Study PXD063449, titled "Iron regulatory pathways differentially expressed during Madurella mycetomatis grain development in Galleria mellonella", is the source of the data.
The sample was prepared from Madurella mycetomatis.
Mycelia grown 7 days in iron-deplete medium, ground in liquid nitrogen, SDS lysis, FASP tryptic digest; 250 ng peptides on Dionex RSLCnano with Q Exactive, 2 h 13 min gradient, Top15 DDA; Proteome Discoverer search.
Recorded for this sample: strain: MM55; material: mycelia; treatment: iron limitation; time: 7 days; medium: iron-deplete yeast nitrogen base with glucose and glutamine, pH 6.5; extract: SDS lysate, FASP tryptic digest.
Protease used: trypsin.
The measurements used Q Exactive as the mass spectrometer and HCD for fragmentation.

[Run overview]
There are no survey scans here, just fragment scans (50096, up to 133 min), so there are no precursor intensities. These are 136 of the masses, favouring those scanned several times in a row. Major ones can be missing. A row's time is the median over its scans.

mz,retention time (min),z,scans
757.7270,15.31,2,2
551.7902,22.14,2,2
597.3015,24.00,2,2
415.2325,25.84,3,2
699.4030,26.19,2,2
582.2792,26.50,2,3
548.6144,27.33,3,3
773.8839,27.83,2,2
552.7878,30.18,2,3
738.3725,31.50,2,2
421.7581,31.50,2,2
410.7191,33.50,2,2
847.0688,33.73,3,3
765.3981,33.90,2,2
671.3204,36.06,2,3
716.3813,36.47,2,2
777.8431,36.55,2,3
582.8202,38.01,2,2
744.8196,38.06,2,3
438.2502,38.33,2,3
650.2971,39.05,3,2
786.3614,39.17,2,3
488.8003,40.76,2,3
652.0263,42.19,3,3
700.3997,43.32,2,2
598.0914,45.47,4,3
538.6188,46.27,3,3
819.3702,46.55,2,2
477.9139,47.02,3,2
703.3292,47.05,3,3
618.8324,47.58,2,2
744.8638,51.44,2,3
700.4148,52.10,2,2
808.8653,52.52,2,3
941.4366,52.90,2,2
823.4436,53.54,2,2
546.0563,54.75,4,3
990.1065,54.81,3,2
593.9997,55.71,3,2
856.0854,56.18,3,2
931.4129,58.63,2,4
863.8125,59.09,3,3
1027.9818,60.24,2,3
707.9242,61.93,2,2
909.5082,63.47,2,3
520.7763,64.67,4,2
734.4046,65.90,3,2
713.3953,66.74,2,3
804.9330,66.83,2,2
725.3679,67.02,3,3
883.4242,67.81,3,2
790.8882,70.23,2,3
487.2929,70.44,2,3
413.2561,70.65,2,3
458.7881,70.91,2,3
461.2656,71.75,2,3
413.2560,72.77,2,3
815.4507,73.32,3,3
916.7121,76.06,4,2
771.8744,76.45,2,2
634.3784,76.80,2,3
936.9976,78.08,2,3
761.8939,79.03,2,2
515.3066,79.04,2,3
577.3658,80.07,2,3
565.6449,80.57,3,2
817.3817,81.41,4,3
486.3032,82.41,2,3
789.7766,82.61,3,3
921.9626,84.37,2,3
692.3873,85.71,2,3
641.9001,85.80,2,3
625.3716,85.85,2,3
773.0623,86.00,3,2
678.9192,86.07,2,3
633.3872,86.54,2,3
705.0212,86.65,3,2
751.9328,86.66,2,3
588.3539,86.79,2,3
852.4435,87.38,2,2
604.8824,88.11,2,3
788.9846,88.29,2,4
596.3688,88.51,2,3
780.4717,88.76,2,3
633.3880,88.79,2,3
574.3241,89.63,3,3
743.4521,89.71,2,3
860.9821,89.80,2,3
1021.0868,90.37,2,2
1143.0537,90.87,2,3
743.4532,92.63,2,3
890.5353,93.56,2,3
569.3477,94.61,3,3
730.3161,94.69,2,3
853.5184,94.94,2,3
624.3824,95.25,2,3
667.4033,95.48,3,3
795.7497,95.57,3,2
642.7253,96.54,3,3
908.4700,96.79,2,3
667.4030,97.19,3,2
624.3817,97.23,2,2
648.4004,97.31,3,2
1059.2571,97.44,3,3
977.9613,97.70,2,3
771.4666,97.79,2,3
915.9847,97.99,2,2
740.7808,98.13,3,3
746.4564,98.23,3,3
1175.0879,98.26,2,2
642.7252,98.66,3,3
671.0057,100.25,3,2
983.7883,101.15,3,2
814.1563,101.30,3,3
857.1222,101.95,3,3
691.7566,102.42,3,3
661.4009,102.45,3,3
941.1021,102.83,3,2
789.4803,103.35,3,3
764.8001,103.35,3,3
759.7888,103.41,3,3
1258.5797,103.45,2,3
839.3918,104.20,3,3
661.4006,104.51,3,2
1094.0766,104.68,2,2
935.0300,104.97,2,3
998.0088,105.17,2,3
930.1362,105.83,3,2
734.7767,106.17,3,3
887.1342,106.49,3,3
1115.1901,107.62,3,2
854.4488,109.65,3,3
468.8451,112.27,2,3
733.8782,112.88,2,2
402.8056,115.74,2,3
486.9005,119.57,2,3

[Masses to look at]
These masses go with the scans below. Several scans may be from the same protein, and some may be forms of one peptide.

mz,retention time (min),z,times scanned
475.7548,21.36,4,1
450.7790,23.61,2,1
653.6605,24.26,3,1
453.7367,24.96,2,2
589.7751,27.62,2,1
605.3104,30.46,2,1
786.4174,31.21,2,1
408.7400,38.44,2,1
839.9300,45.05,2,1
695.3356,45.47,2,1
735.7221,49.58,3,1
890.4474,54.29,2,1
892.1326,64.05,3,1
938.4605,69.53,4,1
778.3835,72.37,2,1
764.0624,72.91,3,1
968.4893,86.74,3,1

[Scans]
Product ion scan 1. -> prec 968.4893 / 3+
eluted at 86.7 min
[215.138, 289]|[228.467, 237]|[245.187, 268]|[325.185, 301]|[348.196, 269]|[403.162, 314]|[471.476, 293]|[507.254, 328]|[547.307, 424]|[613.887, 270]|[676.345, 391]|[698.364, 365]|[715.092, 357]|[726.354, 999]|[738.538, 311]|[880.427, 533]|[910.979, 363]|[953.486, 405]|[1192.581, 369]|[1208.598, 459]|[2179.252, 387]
Assignments: 325.185 (internal-PGLG); 547.307 (y5); 676.345 (y6); 698.364 (a7); 726.354 (b7); 880.427 (b9)
Match: HLGFAEAPGLGQFQEIQQYIETADIK
Probability correct: 60%
Source protein: ABM domain-containing protein (MMYC01_209763, A0A175VPA3), if the peptide is right

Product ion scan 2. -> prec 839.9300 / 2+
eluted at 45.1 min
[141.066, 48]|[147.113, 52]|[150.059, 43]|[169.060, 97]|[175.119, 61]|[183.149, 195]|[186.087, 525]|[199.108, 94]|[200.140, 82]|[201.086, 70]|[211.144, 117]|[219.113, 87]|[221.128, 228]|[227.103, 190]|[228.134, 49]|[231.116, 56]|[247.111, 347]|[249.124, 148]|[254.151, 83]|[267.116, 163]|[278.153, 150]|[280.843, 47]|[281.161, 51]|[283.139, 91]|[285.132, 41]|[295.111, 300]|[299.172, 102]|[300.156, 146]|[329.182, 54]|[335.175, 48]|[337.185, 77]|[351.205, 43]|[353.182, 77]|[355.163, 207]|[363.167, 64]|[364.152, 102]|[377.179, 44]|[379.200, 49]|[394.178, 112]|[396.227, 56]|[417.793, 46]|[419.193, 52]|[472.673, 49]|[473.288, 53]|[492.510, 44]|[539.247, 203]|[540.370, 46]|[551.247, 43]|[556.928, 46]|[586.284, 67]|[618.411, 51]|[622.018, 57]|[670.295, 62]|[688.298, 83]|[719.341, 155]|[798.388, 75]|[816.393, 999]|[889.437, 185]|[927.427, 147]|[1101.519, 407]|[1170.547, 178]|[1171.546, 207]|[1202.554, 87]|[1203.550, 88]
Assignments: 147.113 (y1); 169.060 (b2-NH3); 186.087 (b2); 278.153 (y2); 281.161 (b3-H2O); 299.172 (b3); 337.185 (internal-PPAA); 355.163 (internal-PEQ); 379.200 (b4-NH3); 396.227 (b4); 539.247 (internal-PPAASD); 551.247 (y5); 719.341 (y7); 798.388 (y8-H2O); 816.393 (y8); 927.427 (y9-NH3); 1170.547 (y11); 1171.546 (y11 13C)
Match: ANLPLPEQPPAASDMK
Probability correct: 99%
Source protein: Uncharacterized protein (MMYC01_203152, A0A175W3V9)

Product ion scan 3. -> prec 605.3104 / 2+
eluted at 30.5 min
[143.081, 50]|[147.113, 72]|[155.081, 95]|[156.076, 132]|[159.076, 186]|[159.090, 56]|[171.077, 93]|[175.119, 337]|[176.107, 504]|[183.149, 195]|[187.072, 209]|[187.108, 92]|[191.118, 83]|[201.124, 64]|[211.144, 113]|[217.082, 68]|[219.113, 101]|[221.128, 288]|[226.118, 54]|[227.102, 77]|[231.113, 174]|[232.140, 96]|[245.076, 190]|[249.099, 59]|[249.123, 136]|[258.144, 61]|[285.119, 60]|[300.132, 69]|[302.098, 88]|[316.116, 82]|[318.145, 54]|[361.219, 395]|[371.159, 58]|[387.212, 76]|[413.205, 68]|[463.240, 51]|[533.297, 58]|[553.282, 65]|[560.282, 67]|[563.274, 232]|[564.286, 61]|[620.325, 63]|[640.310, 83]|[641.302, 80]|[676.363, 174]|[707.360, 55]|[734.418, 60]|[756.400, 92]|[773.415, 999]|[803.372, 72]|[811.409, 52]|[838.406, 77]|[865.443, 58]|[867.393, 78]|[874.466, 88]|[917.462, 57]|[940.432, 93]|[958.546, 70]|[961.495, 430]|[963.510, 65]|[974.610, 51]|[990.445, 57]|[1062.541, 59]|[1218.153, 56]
Assignments: 175.119 (y1); 183.149 (internal-PL-CO); 187.108 (internal-SV); 201.124 (internal-LS); 211.144 (internal-PL); 221.128 (a2); 231.113 (b2-H2O); 249.123 (b2); 318.145 (b3-H2O); 361.219 (y3); 387.212 (y7^2); 413.205 (internal-PLSD); 563.274 (y5); 676.363 (y6); 773.415 (y7); 874.466 (y8); 961.495 (y9); 1062.541 (y10)
Match: FTSTPLSDSVR
Probability correct: 99%
Source protein: ABM domain-containing protein (MMYC01_209763, A0A175VPA3)

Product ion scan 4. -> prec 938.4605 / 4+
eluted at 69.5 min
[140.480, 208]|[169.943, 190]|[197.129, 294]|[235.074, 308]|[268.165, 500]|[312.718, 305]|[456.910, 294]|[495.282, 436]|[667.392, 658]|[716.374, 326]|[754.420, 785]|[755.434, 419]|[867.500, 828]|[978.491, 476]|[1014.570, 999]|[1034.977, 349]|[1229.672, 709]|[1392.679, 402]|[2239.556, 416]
Assignments: no assignments
Match: unidentified

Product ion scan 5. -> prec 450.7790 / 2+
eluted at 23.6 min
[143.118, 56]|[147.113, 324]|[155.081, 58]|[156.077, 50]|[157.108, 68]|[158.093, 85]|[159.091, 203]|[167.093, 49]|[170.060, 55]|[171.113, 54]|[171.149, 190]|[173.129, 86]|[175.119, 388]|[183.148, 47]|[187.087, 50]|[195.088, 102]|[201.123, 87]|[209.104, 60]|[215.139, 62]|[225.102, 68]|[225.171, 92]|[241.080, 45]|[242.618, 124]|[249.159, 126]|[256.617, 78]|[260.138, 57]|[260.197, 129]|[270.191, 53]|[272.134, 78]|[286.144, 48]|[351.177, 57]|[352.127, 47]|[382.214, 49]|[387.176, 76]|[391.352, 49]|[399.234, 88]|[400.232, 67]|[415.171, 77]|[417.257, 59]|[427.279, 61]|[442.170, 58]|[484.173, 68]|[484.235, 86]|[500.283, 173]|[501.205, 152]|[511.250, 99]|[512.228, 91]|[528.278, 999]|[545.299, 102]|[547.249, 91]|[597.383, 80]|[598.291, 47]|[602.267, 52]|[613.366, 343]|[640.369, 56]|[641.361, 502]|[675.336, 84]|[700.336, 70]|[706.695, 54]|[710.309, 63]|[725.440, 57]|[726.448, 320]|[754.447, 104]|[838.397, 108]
Assignments: 147.113 (y1); 260.197 (y2); 270.191 (b2); 399.234 (b3); 500.283 (a4); 511.250 (b4-NH3); 528.278 (b4); 613.366 (a5); 641.361 (b5); 726.448 (a6); 754.447 (b6)
Match: RIEELLK
Probability correct: 45%
Next best: RLEELLK (prob. 45%)
The I/L forms fit the peaks equally well.
Source protein: Large ribosomal subunit protein uL3m (MMYC01_202920, A0A175WC27)

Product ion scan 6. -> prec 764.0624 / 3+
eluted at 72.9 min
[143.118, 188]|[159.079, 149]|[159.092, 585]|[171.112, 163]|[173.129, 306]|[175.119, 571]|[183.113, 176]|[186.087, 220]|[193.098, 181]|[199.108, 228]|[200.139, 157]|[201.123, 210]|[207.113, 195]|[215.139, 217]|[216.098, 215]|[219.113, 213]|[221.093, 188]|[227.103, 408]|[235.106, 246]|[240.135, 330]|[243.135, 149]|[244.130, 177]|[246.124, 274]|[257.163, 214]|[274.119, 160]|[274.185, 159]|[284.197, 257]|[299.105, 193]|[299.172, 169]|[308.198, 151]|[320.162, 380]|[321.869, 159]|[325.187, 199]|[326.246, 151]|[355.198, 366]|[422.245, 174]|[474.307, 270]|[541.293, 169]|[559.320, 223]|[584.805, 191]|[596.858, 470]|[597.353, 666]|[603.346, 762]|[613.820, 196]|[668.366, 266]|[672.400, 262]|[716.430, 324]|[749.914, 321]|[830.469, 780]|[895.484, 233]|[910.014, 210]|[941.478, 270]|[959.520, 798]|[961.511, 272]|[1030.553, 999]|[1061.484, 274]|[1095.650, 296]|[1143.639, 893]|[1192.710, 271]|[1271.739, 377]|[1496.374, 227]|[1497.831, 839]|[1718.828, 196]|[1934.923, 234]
Assignments: 159.092 (imm. W); 173.129 (internal-TV-CO); 175.119 (y1); 183.113 (internal-TV-H2O); 193.098 (internal-GY-CO); 199.108 (internal-EP-CO); 201.123 (internal-TV); 207.113 (internal-YA-CO); 215.139 (internal-IE-CO); 221.093 (internal-GY); 227.103 (internal-EP); 235.106 (internal-YA); 243.135 (internal-IE); 246.124 (internal-SW-CO); 257.163 (y2-NH3); 274.119 (internal-SW); 274.185 (y2); 320.162 (b3); 355.198 (internal-PEK); 474.307 (y4); 603.346 (y5); 668.366 (internal-PEKLAE); 716.430 (y6); 830.469 (y7); 941.478 (y16-H2O^2); 959.520 (y8); 1030.553 (y9); 1143.639 (y10); 1271.739 (y11); 1497.831 (y13)
Match: VGYASWEPEKLAENIETVVR
Probability correct: 99%
Source protein: Ribosomal L1 domain-containing protein 1 (MMYC01_203794, A0A175W9W0)

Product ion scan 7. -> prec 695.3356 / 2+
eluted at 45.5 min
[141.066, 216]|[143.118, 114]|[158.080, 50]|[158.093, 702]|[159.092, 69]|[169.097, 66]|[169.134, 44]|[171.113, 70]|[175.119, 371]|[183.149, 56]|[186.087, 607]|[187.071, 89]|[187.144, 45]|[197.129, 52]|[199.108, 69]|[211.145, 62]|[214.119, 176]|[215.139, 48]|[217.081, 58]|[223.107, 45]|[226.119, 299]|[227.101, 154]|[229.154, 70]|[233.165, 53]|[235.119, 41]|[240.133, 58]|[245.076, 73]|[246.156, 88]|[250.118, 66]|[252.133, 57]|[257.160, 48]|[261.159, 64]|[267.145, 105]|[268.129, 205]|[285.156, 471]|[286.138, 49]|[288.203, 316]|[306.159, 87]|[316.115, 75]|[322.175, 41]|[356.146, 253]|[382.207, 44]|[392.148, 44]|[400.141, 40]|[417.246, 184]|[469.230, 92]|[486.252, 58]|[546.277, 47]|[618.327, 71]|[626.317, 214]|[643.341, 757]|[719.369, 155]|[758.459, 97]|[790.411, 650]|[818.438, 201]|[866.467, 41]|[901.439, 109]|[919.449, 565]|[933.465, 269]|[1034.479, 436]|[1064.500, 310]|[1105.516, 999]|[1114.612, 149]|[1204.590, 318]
Assignments: 143.118 (internal-AV-CO); 158.093 (a2); 171.113 (internal-AV); 175.119 (y1); 186.087 (b2); 187.071 (internal-AD); 199.108 (internal-PE-CO); 217.081 (internal-DE-CO); 227.101 (internal-PE); 245.076 (internal-DE); 257.160 (a3); 267.145 (b3-H2O); 268.129 (b3-NH3); 285.156 (b3); 286.138 (internal-VAD); 288.203 (y2); 316.115 (internal-ADE); 356.146 (internal-PEE); 392.148 (internal-DEF); 417.246 (y3); 469.230 (internal-PEEL); 626.317 (y5-NH3); 643.341 (y5); 790.411 (y6); 901.439 (y7-H2O); 919.449 (y7); 1034.479 (y8); 1105.516 (y9); 1204.590 (y10)
Match: NAVADEFPEELR
Probability correct: 99%
Source protein: Ribosomal L1 domain-containing protein 1 (MMYC01_203794, A0A175W9W0)
Probable co-eluting peptide: GGVIMDVTTAAEAR, charge 2, m/z 695.85; its peaks: 214.119 (b3); 246.156 (y2); 719.369 (y7); 818.438 (y8); 933.465 (y9); 1064.500 (y10)

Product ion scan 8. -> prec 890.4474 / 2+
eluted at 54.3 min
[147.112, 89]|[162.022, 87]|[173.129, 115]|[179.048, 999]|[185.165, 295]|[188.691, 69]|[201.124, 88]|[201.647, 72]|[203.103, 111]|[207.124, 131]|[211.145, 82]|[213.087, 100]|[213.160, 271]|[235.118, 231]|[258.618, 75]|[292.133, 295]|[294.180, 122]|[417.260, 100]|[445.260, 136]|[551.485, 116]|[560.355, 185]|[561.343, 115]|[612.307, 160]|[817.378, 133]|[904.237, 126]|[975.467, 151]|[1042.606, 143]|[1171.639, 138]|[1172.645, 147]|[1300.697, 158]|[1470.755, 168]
Assignments: 173.129 (internal-SI-CO); 179.048 (y1); 185.165 (a2); 201.124 (internal-SI); 207.124 (internal-PH-CO); 211.145 (internal-LP); 213.160 (b2); 235.118 (internal-PH); 292.133 (y2); 445.260 (internal-LPHP); 560.355 (b5); 1042.606 (b10); 1171.639 (b11); 1172.645 (b11 13C); 1300.697 (b12); 1470.755 (b14-H2O)
Match: IVLPHPLNASEETSIC(cam)
Probability correct: 90%
Source protein: Ribosomal L1 domain-containing protein 1 (MMYC01_203794, A0A175W9W0)

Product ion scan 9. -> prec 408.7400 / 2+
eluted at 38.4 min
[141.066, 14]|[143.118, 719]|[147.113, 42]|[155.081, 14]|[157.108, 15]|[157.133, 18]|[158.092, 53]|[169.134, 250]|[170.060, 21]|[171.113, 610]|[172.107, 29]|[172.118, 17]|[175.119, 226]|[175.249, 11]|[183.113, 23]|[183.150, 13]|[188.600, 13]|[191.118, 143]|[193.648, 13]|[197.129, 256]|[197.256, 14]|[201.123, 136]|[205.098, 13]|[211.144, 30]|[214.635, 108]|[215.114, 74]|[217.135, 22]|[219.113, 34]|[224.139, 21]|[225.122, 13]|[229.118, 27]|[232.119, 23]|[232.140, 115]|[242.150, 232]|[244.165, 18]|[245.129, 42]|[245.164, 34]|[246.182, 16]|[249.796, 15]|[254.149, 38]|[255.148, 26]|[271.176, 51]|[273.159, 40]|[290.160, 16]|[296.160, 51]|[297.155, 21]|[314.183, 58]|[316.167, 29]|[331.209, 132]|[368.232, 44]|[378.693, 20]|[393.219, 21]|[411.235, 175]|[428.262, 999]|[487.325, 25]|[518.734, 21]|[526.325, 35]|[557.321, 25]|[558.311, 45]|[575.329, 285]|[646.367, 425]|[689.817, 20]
Assignments: no assignments
Match: unknown

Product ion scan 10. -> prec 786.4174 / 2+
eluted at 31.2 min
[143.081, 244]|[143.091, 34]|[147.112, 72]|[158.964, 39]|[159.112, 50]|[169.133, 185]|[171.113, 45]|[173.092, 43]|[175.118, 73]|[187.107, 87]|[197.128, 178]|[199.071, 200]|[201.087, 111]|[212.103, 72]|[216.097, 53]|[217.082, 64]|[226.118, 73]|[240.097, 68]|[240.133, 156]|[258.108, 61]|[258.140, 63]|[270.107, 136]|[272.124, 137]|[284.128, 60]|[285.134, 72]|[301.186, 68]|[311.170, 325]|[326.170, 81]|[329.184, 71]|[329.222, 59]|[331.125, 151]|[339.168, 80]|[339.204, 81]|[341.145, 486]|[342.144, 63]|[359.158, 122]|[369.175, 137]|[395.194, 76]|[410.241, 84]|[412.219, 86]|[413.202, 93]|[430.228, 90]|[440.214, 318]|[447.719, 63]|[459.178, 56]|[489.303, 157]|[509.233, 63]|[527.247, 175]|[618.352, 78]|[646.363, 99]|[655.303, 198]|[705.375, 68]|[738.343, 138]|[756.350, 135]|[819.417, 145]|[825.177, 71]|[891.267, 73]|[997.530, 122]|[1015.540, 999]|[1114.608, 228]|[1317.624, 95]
Assignments: 143.081 (b2); 147.112 (y1); 159.112 (internal-SV-CO); 169.133 (internal-VP-CO); 173.092 (internal-AE-CO); 187.107 (internal-SV); 197.128 (internal-VP); 199.071 (internal-ES-H2O); 201.087 (internal-AE); 217.082 (internal-ES); 240.097 (internal-EQ-H2O); 258.108 (internal-EQ); 272.124 (b3); 311.170 (internal-PVN); 331.125 (internal-NSE); 341.145 (b4-H2O); 359.158 (b4); 410.241 (internal-VPVN); 440.214 (b5-H2O); 489.303 (y4); 527.247 (internal-PVNSE); 655.303 (internal-PVNSEQ); 705.375 (y6); 819.417 (y7); 997.530 (y9-H2O); 1015.540 (y9); 1114.608 (y10)
Match: AAESVVPVNSEQTLK
Probability correct: 99%
Source protein: Ribosomal L1 domain-containing protein 1 (MMYC01_203794, A0A175W9W0)

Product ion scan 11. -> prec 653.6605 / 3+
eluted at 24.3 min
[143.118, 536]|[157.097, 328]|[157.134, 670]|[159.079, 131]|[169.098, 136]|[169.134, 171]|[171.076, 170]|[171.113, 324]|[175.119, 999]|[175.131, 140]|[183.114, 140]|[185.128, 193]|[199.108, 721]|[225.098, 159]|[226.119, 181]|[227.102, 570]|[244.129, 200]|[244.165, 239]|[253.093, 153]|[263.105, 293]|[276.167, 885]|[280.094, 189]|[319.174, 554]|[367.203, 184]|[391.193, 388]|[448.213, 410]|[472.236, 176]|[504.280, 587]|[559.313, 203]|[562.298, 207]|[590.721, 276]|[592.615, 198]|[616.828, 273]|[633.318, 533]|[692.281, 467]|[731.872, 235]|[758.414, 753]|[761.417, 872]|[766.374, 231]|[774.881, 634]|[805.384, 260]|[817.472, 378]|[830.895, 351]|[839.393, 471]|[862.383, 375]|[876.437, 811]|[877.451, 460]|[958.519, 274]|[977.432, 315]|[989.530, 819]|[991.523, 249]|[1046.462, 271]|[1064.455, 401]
Assignments: 157.134 (a2); 175.119 (y1); 185.128 (b2); 199.108 (internal-PE-CO); 227.102 (internal-PE); 244.129 (y4-NH3^2); 391.193 (y3); 472.236 (internal-DDKL); 504.280 (y4); 559.313 (y9^2); 616.828 (y10^2); 633.318 (y5); 761.417 (y6); 766.374 (y13-NH3^2); 774.881 (y13^2); 830.895 (y14-NH3^2); 839.393 (y14^2); 876.437 (y7); 989.530 (y8)
Match: ALPESNDDKLDKEISER
Probability correct: 99%
Source protein: Ribosomal L1 domain-containing protein 1 (MMYC01_203794, A0A175W9W0)

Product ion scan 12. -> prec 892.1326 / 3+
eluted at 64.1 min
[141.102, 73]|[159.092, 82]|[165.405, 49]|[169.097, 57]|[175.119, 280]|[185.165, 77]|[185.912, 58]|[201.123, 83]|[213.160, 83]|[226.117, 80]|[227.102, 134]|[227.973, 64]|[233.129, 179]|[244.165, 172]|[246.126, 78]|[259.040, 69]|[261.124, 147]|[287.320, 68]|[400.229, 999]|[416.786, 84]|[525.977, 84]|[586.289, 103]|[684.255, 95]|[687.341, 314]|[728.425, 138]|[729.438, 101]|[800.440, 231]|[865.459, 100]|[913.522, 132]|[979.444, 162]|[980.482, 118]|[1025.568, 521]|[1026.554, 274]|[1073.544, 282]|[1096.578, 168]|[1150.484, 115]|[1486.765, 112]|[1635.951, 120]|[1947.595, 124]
Assignments: 175.119 (y1); 185.165 (a2); 201.123 (internal-SI); 213.160 (b2); 226.117 (internal-PQ); 400.229 (y3); 586.289 (y5); 687.341 (y6); 913.522 (y8); 1025.568 (b10-NH3); 1073.544 (y9)
Match: IVLPHPLNASEETSIC(cam)LITADPQR
Probability correct: 90%
Source protein: Ribosomal L1 domain-containing protein 1 (MMYC01_203794, A0A175W9W0)

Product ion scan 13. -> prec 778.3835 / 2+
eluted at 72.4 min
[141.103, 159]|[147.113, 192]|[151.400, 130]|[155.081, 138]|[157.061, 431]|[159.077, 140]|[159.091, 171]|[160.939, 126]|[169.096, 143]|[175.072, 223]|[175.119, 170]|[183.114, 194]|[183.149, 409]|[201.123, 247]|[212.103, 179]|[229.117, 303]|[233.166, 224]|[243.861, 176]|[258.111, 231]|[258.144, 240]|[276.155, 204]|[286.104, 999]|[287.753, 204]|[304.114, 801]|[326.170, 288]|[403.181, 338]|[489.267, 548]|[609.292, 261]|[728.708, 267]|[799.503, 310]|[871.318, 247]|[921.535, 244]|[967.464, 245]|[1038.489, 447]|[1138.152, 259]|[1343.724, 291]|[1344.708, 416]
Assignments: 147.113 (y1); 157.061 (b2-H2O); 175.072 (b2); 201.123 (internal-EV-CO); 229.117 (internal-EV); 258.144 (y2-H2O); 276.155 (y2); 286.104 (b3-H2O); 304.114 (b3); 403.181 (b4); 609.292 (y5); 967.464 (y8); 1038.489 (y9)
Match: SSEVIANIMDFAEK at M+2
Probability correct: 99%
Source protein: DNA topoisomerase 2 (MMYC01_208702, A0A175VTD9)

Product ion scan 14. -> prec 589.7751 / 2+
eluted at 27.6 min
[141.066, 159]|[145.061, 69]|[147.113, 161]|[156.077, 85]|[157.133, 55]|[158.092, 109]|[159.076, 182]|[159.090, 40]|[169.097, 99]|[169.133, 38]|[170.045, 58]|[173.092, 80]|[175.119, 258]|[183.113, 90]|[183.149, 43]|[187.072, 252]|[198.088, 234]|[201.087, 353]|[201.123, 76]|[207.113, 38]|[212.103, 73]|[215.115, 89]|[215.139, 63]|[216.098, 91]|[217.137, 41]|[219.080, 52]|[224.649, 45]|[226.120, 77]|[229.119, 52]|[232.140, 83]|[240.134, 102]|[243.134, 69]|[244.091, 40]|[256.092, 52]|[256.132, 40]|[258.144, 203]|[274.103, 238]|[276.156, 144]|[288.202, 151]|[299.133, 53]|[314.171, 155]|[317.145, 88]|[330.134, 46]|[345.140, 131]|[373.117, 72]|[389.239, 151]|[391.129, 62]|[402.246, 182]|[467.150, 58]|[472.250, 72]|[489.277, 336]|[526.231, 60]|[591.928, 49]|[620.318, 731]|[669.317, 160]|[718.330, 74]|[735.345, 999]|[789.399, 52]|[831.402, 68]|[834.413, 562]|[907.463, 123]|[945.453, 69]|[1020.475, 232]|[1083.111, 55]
Assignments: 141.066 (b2-H2O); 145.061 (internal-SG); 158.092 (y1-NH3); 159.076 (b2); 175.119 (y1); 187.072 (internal-GE); 198.088 (b3-H2O); 201.123 (internal-EV-CO); 215.115 (y2-NH3); 216.098 (b3); 219.080 (internal-MS); 229.119 (internal-EV); 232.140 (y2); 240.134 (internal-SGI-H2O); 256.092 (internal-SGE-H2O); 258.144 (internal-SGI); 274.103 (internal-SGE); 317.145 (a4); 345.140 (b4); 391.129 (internal-DMSG); 402.246 (y4); 472.250 (y5-NH3); 489.277 (y5); 620.318 (y6); 735.345 (y7); 834.413 (y8); 945.453 (y9-H2O); 1020.475 (y10)
Match: ASGEVDMSGIGR
Probability correct: 99%
Source protein: Uncharacterized protein (MMYC01_203152, A0A175W3V9)

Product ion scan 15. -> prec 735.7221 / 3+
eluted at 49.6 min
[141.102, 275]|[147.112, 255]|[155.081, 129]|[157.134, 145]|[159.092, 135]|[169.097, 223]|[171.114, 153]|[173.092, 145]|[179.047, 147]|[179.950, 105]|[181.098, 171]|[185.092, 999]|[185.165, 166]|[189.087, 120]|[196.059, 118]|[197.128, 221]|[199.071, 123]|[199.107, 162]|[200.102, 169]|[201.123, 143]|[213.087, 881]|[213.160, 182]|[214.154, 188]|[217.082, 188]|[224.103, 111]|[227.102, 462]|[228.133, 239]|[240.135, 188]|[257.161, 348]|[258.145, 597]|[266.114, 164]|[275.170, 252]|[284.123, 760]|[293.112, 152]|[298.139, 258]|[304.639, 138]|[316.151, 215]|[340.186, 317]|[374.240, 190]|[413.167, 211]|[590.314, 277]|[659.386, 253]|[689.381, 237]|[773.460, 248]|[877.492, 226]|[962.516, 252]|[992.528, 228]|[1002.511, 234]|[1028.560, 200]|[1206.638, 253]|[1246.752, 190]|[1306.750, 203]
Assignments: 147.112 (y1); 185.092 (a2); 213.087 (b2); 257.161 (y2-H2O); 258.145 (y2-NH3); 266.114 (b3-H2O); 275.170 (y2); 284.123 (b3); 298.139 (internal-PAE); 316.151 (internal-VSE); 340.186 (internal-IPE); 374.240 (y3); 413.167 (b4); 590.314 (y5); 689.381 (y6); 1028.560 (y9)
Match: DPAENVNARPIPEIVSEVQK
Probability correct: 90%
Source protein: Ribosomal L1 domain-containing protein 1 (MMYC01_203794, A0A175W9W0)

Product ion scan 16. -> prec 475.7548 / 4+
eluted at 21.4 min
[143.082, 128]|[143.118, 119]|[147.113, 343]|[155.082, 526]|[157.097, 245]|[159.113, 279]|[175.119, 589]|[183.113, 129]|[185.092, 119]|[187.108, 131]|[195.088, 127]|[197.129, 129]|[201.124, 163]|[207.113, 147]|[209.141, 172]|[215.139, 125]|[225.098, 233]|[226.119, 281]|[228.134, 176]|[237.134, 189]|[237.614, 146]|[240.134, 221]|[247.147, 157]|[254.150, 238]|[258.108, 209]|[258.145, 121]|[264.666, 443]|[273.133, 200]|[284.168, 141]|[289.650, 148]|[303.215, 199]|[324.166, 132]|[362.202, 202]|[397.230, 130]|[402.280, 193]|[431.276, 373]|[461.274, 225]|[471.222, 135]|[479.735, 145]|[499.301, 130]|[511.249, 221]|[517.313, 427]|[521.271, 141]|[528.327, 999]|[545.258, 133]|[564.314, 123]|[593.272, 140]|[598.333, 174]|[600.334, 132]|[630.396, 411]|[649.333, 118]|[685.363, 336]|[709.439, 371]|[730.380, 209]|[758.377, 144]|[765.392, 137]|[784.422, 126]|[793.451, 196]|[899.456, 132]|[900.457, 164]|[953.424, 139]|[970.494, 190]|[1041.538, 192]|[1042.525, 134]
Assignments: no assignments
Match: none found

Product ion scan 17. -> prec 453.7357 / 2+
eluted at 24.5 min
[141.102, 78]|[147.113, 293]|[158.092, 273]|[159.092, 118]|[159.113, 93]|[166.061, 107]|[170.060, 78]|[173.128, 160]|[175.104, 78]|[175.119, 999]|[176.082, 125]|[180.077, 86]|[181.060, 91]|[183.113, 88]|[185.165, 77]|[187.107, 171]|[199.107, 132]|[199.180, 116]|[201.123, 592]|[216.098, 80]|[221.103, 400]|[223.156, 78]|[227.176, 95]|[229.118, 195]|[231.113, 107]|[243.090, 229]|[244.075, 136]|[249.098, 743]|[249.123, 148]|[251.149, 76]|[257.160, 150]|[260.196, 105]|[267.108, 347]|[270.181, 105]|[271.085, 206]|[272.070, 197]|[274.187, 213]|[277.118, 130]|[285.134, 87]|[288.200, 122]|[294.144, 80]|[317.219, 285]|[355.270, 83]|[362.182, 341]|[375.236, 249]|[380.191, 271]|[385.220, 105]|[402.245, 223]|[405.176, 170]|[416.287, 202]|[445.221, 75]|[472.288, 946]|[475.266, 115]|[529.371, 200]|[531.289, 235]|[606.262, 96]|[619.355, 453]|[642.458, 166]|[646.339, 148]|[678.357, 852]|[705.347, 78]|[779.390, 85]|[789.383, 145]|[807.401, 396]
Assignments: 158.092 (y1-NH3); 175.119 (y1); 201.123 (a2); 229.118 (b2); 257.160 (y2-NH3); 274.187 (y2); 385.220 (y3-NH3); 402.245 (y3); 405.176 (internal-FEQ); 445.221 (precursor-NH3^2); 531.289 (y4); 678.357 (y5); 789.383 (y6-H2O); 807.401 (y6)
Match: VEFEQVR
Probability correct: 98%
Source protein: DNA topoisomerase 2 (MMYC01_208702, A0A175VTD9)

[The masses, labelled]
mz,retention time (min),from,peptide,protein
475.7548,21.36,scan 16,no label,-
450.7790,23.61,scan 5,RIEELLK (I or L uncertain),Large ribosomal subunit protein uL3m (A0A175WC27)
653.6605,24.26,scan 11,ALPESNDDKLDKEISER,Ribosomal L1 domain-containing protein 1 (A0A175W9W0)
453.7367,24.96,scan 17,VEFEQVR,DNA topoisomerase 2 (A0A175VTD9)
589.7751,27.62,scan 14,ASGEVDMSGIGR,Uncharacterized protein (A0A175W3V9)
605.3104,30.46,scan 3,FTSTPLSDSVR,ABM domain-containing protein (A0A175VPA3)
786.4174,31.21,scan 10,AAESVVPVNSEQTLK,Ribosomal L1 domain-containing protein 1 (A0A175W9W0)
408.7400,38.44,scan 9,no label,-
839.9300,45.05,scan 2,ANLPLPEQPPAASDMK,Uncharacterized protein (A0A175W3V9)
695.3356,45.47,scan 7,NAVADEFPEELR,Ribosomal L1 domain-containing protein 1 (A0A175W9W0)
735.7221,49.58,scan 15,DPAENVNARPIPEIVSEVQK,Ribosomal L1 domain-containing protein 1 (A0A175W9W0)
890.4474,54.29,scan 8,IVLPHPLNASEETSIC(cam),Ribosomal L1 domain-containing protein 1 (A0A175W9W0)
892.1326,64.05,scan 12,IVLPHPLNASEETSIC(cam)LITADPQR,Ribosomal L1 domain-containing protein 1 (A0A175W9W0)
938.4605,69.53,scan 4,no label,-
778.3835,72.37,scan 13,SSEVIANIMDFAEK at M+2,DNA topoisomerase 2 (A0A175VTD9)
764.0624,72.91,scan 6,VGYASWEPEKLAENIETVVR,Ribosomal L1 domain-containing protein 1 (A0A175W9W0)
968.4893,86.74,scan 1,HLGFAEAPGLGQFQEIQQYIETADIK (uncertain),"ABM domain-containing protein (A0A175VPA3), if the peptide is right"

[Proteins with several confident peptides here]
- Scans 2 and 14: 2 peptides of Uncharacterized protein (MMYC01_203152, A0A175W3V9). These scans cover residues 16-31 and 69-80 of its 95 residues.
- Scans 6, 7, 8, 10, 11, 12 and 15: 7 peptides of Ribosomal L1 domain-containing protein 1 (MMYC01_203794, A0A175W9W0). These scans cover residues 10-24, 82-105, 109-120, 206-225, 244-263 and 362-378 of its 395 residues.
- Scans 13 and 17: 2 peptides of DNA topoisomerase 2 (MMYC01_208702, A0A175VTD9). These scans cover residues 400-406 and 518-531 of its 1709 residues.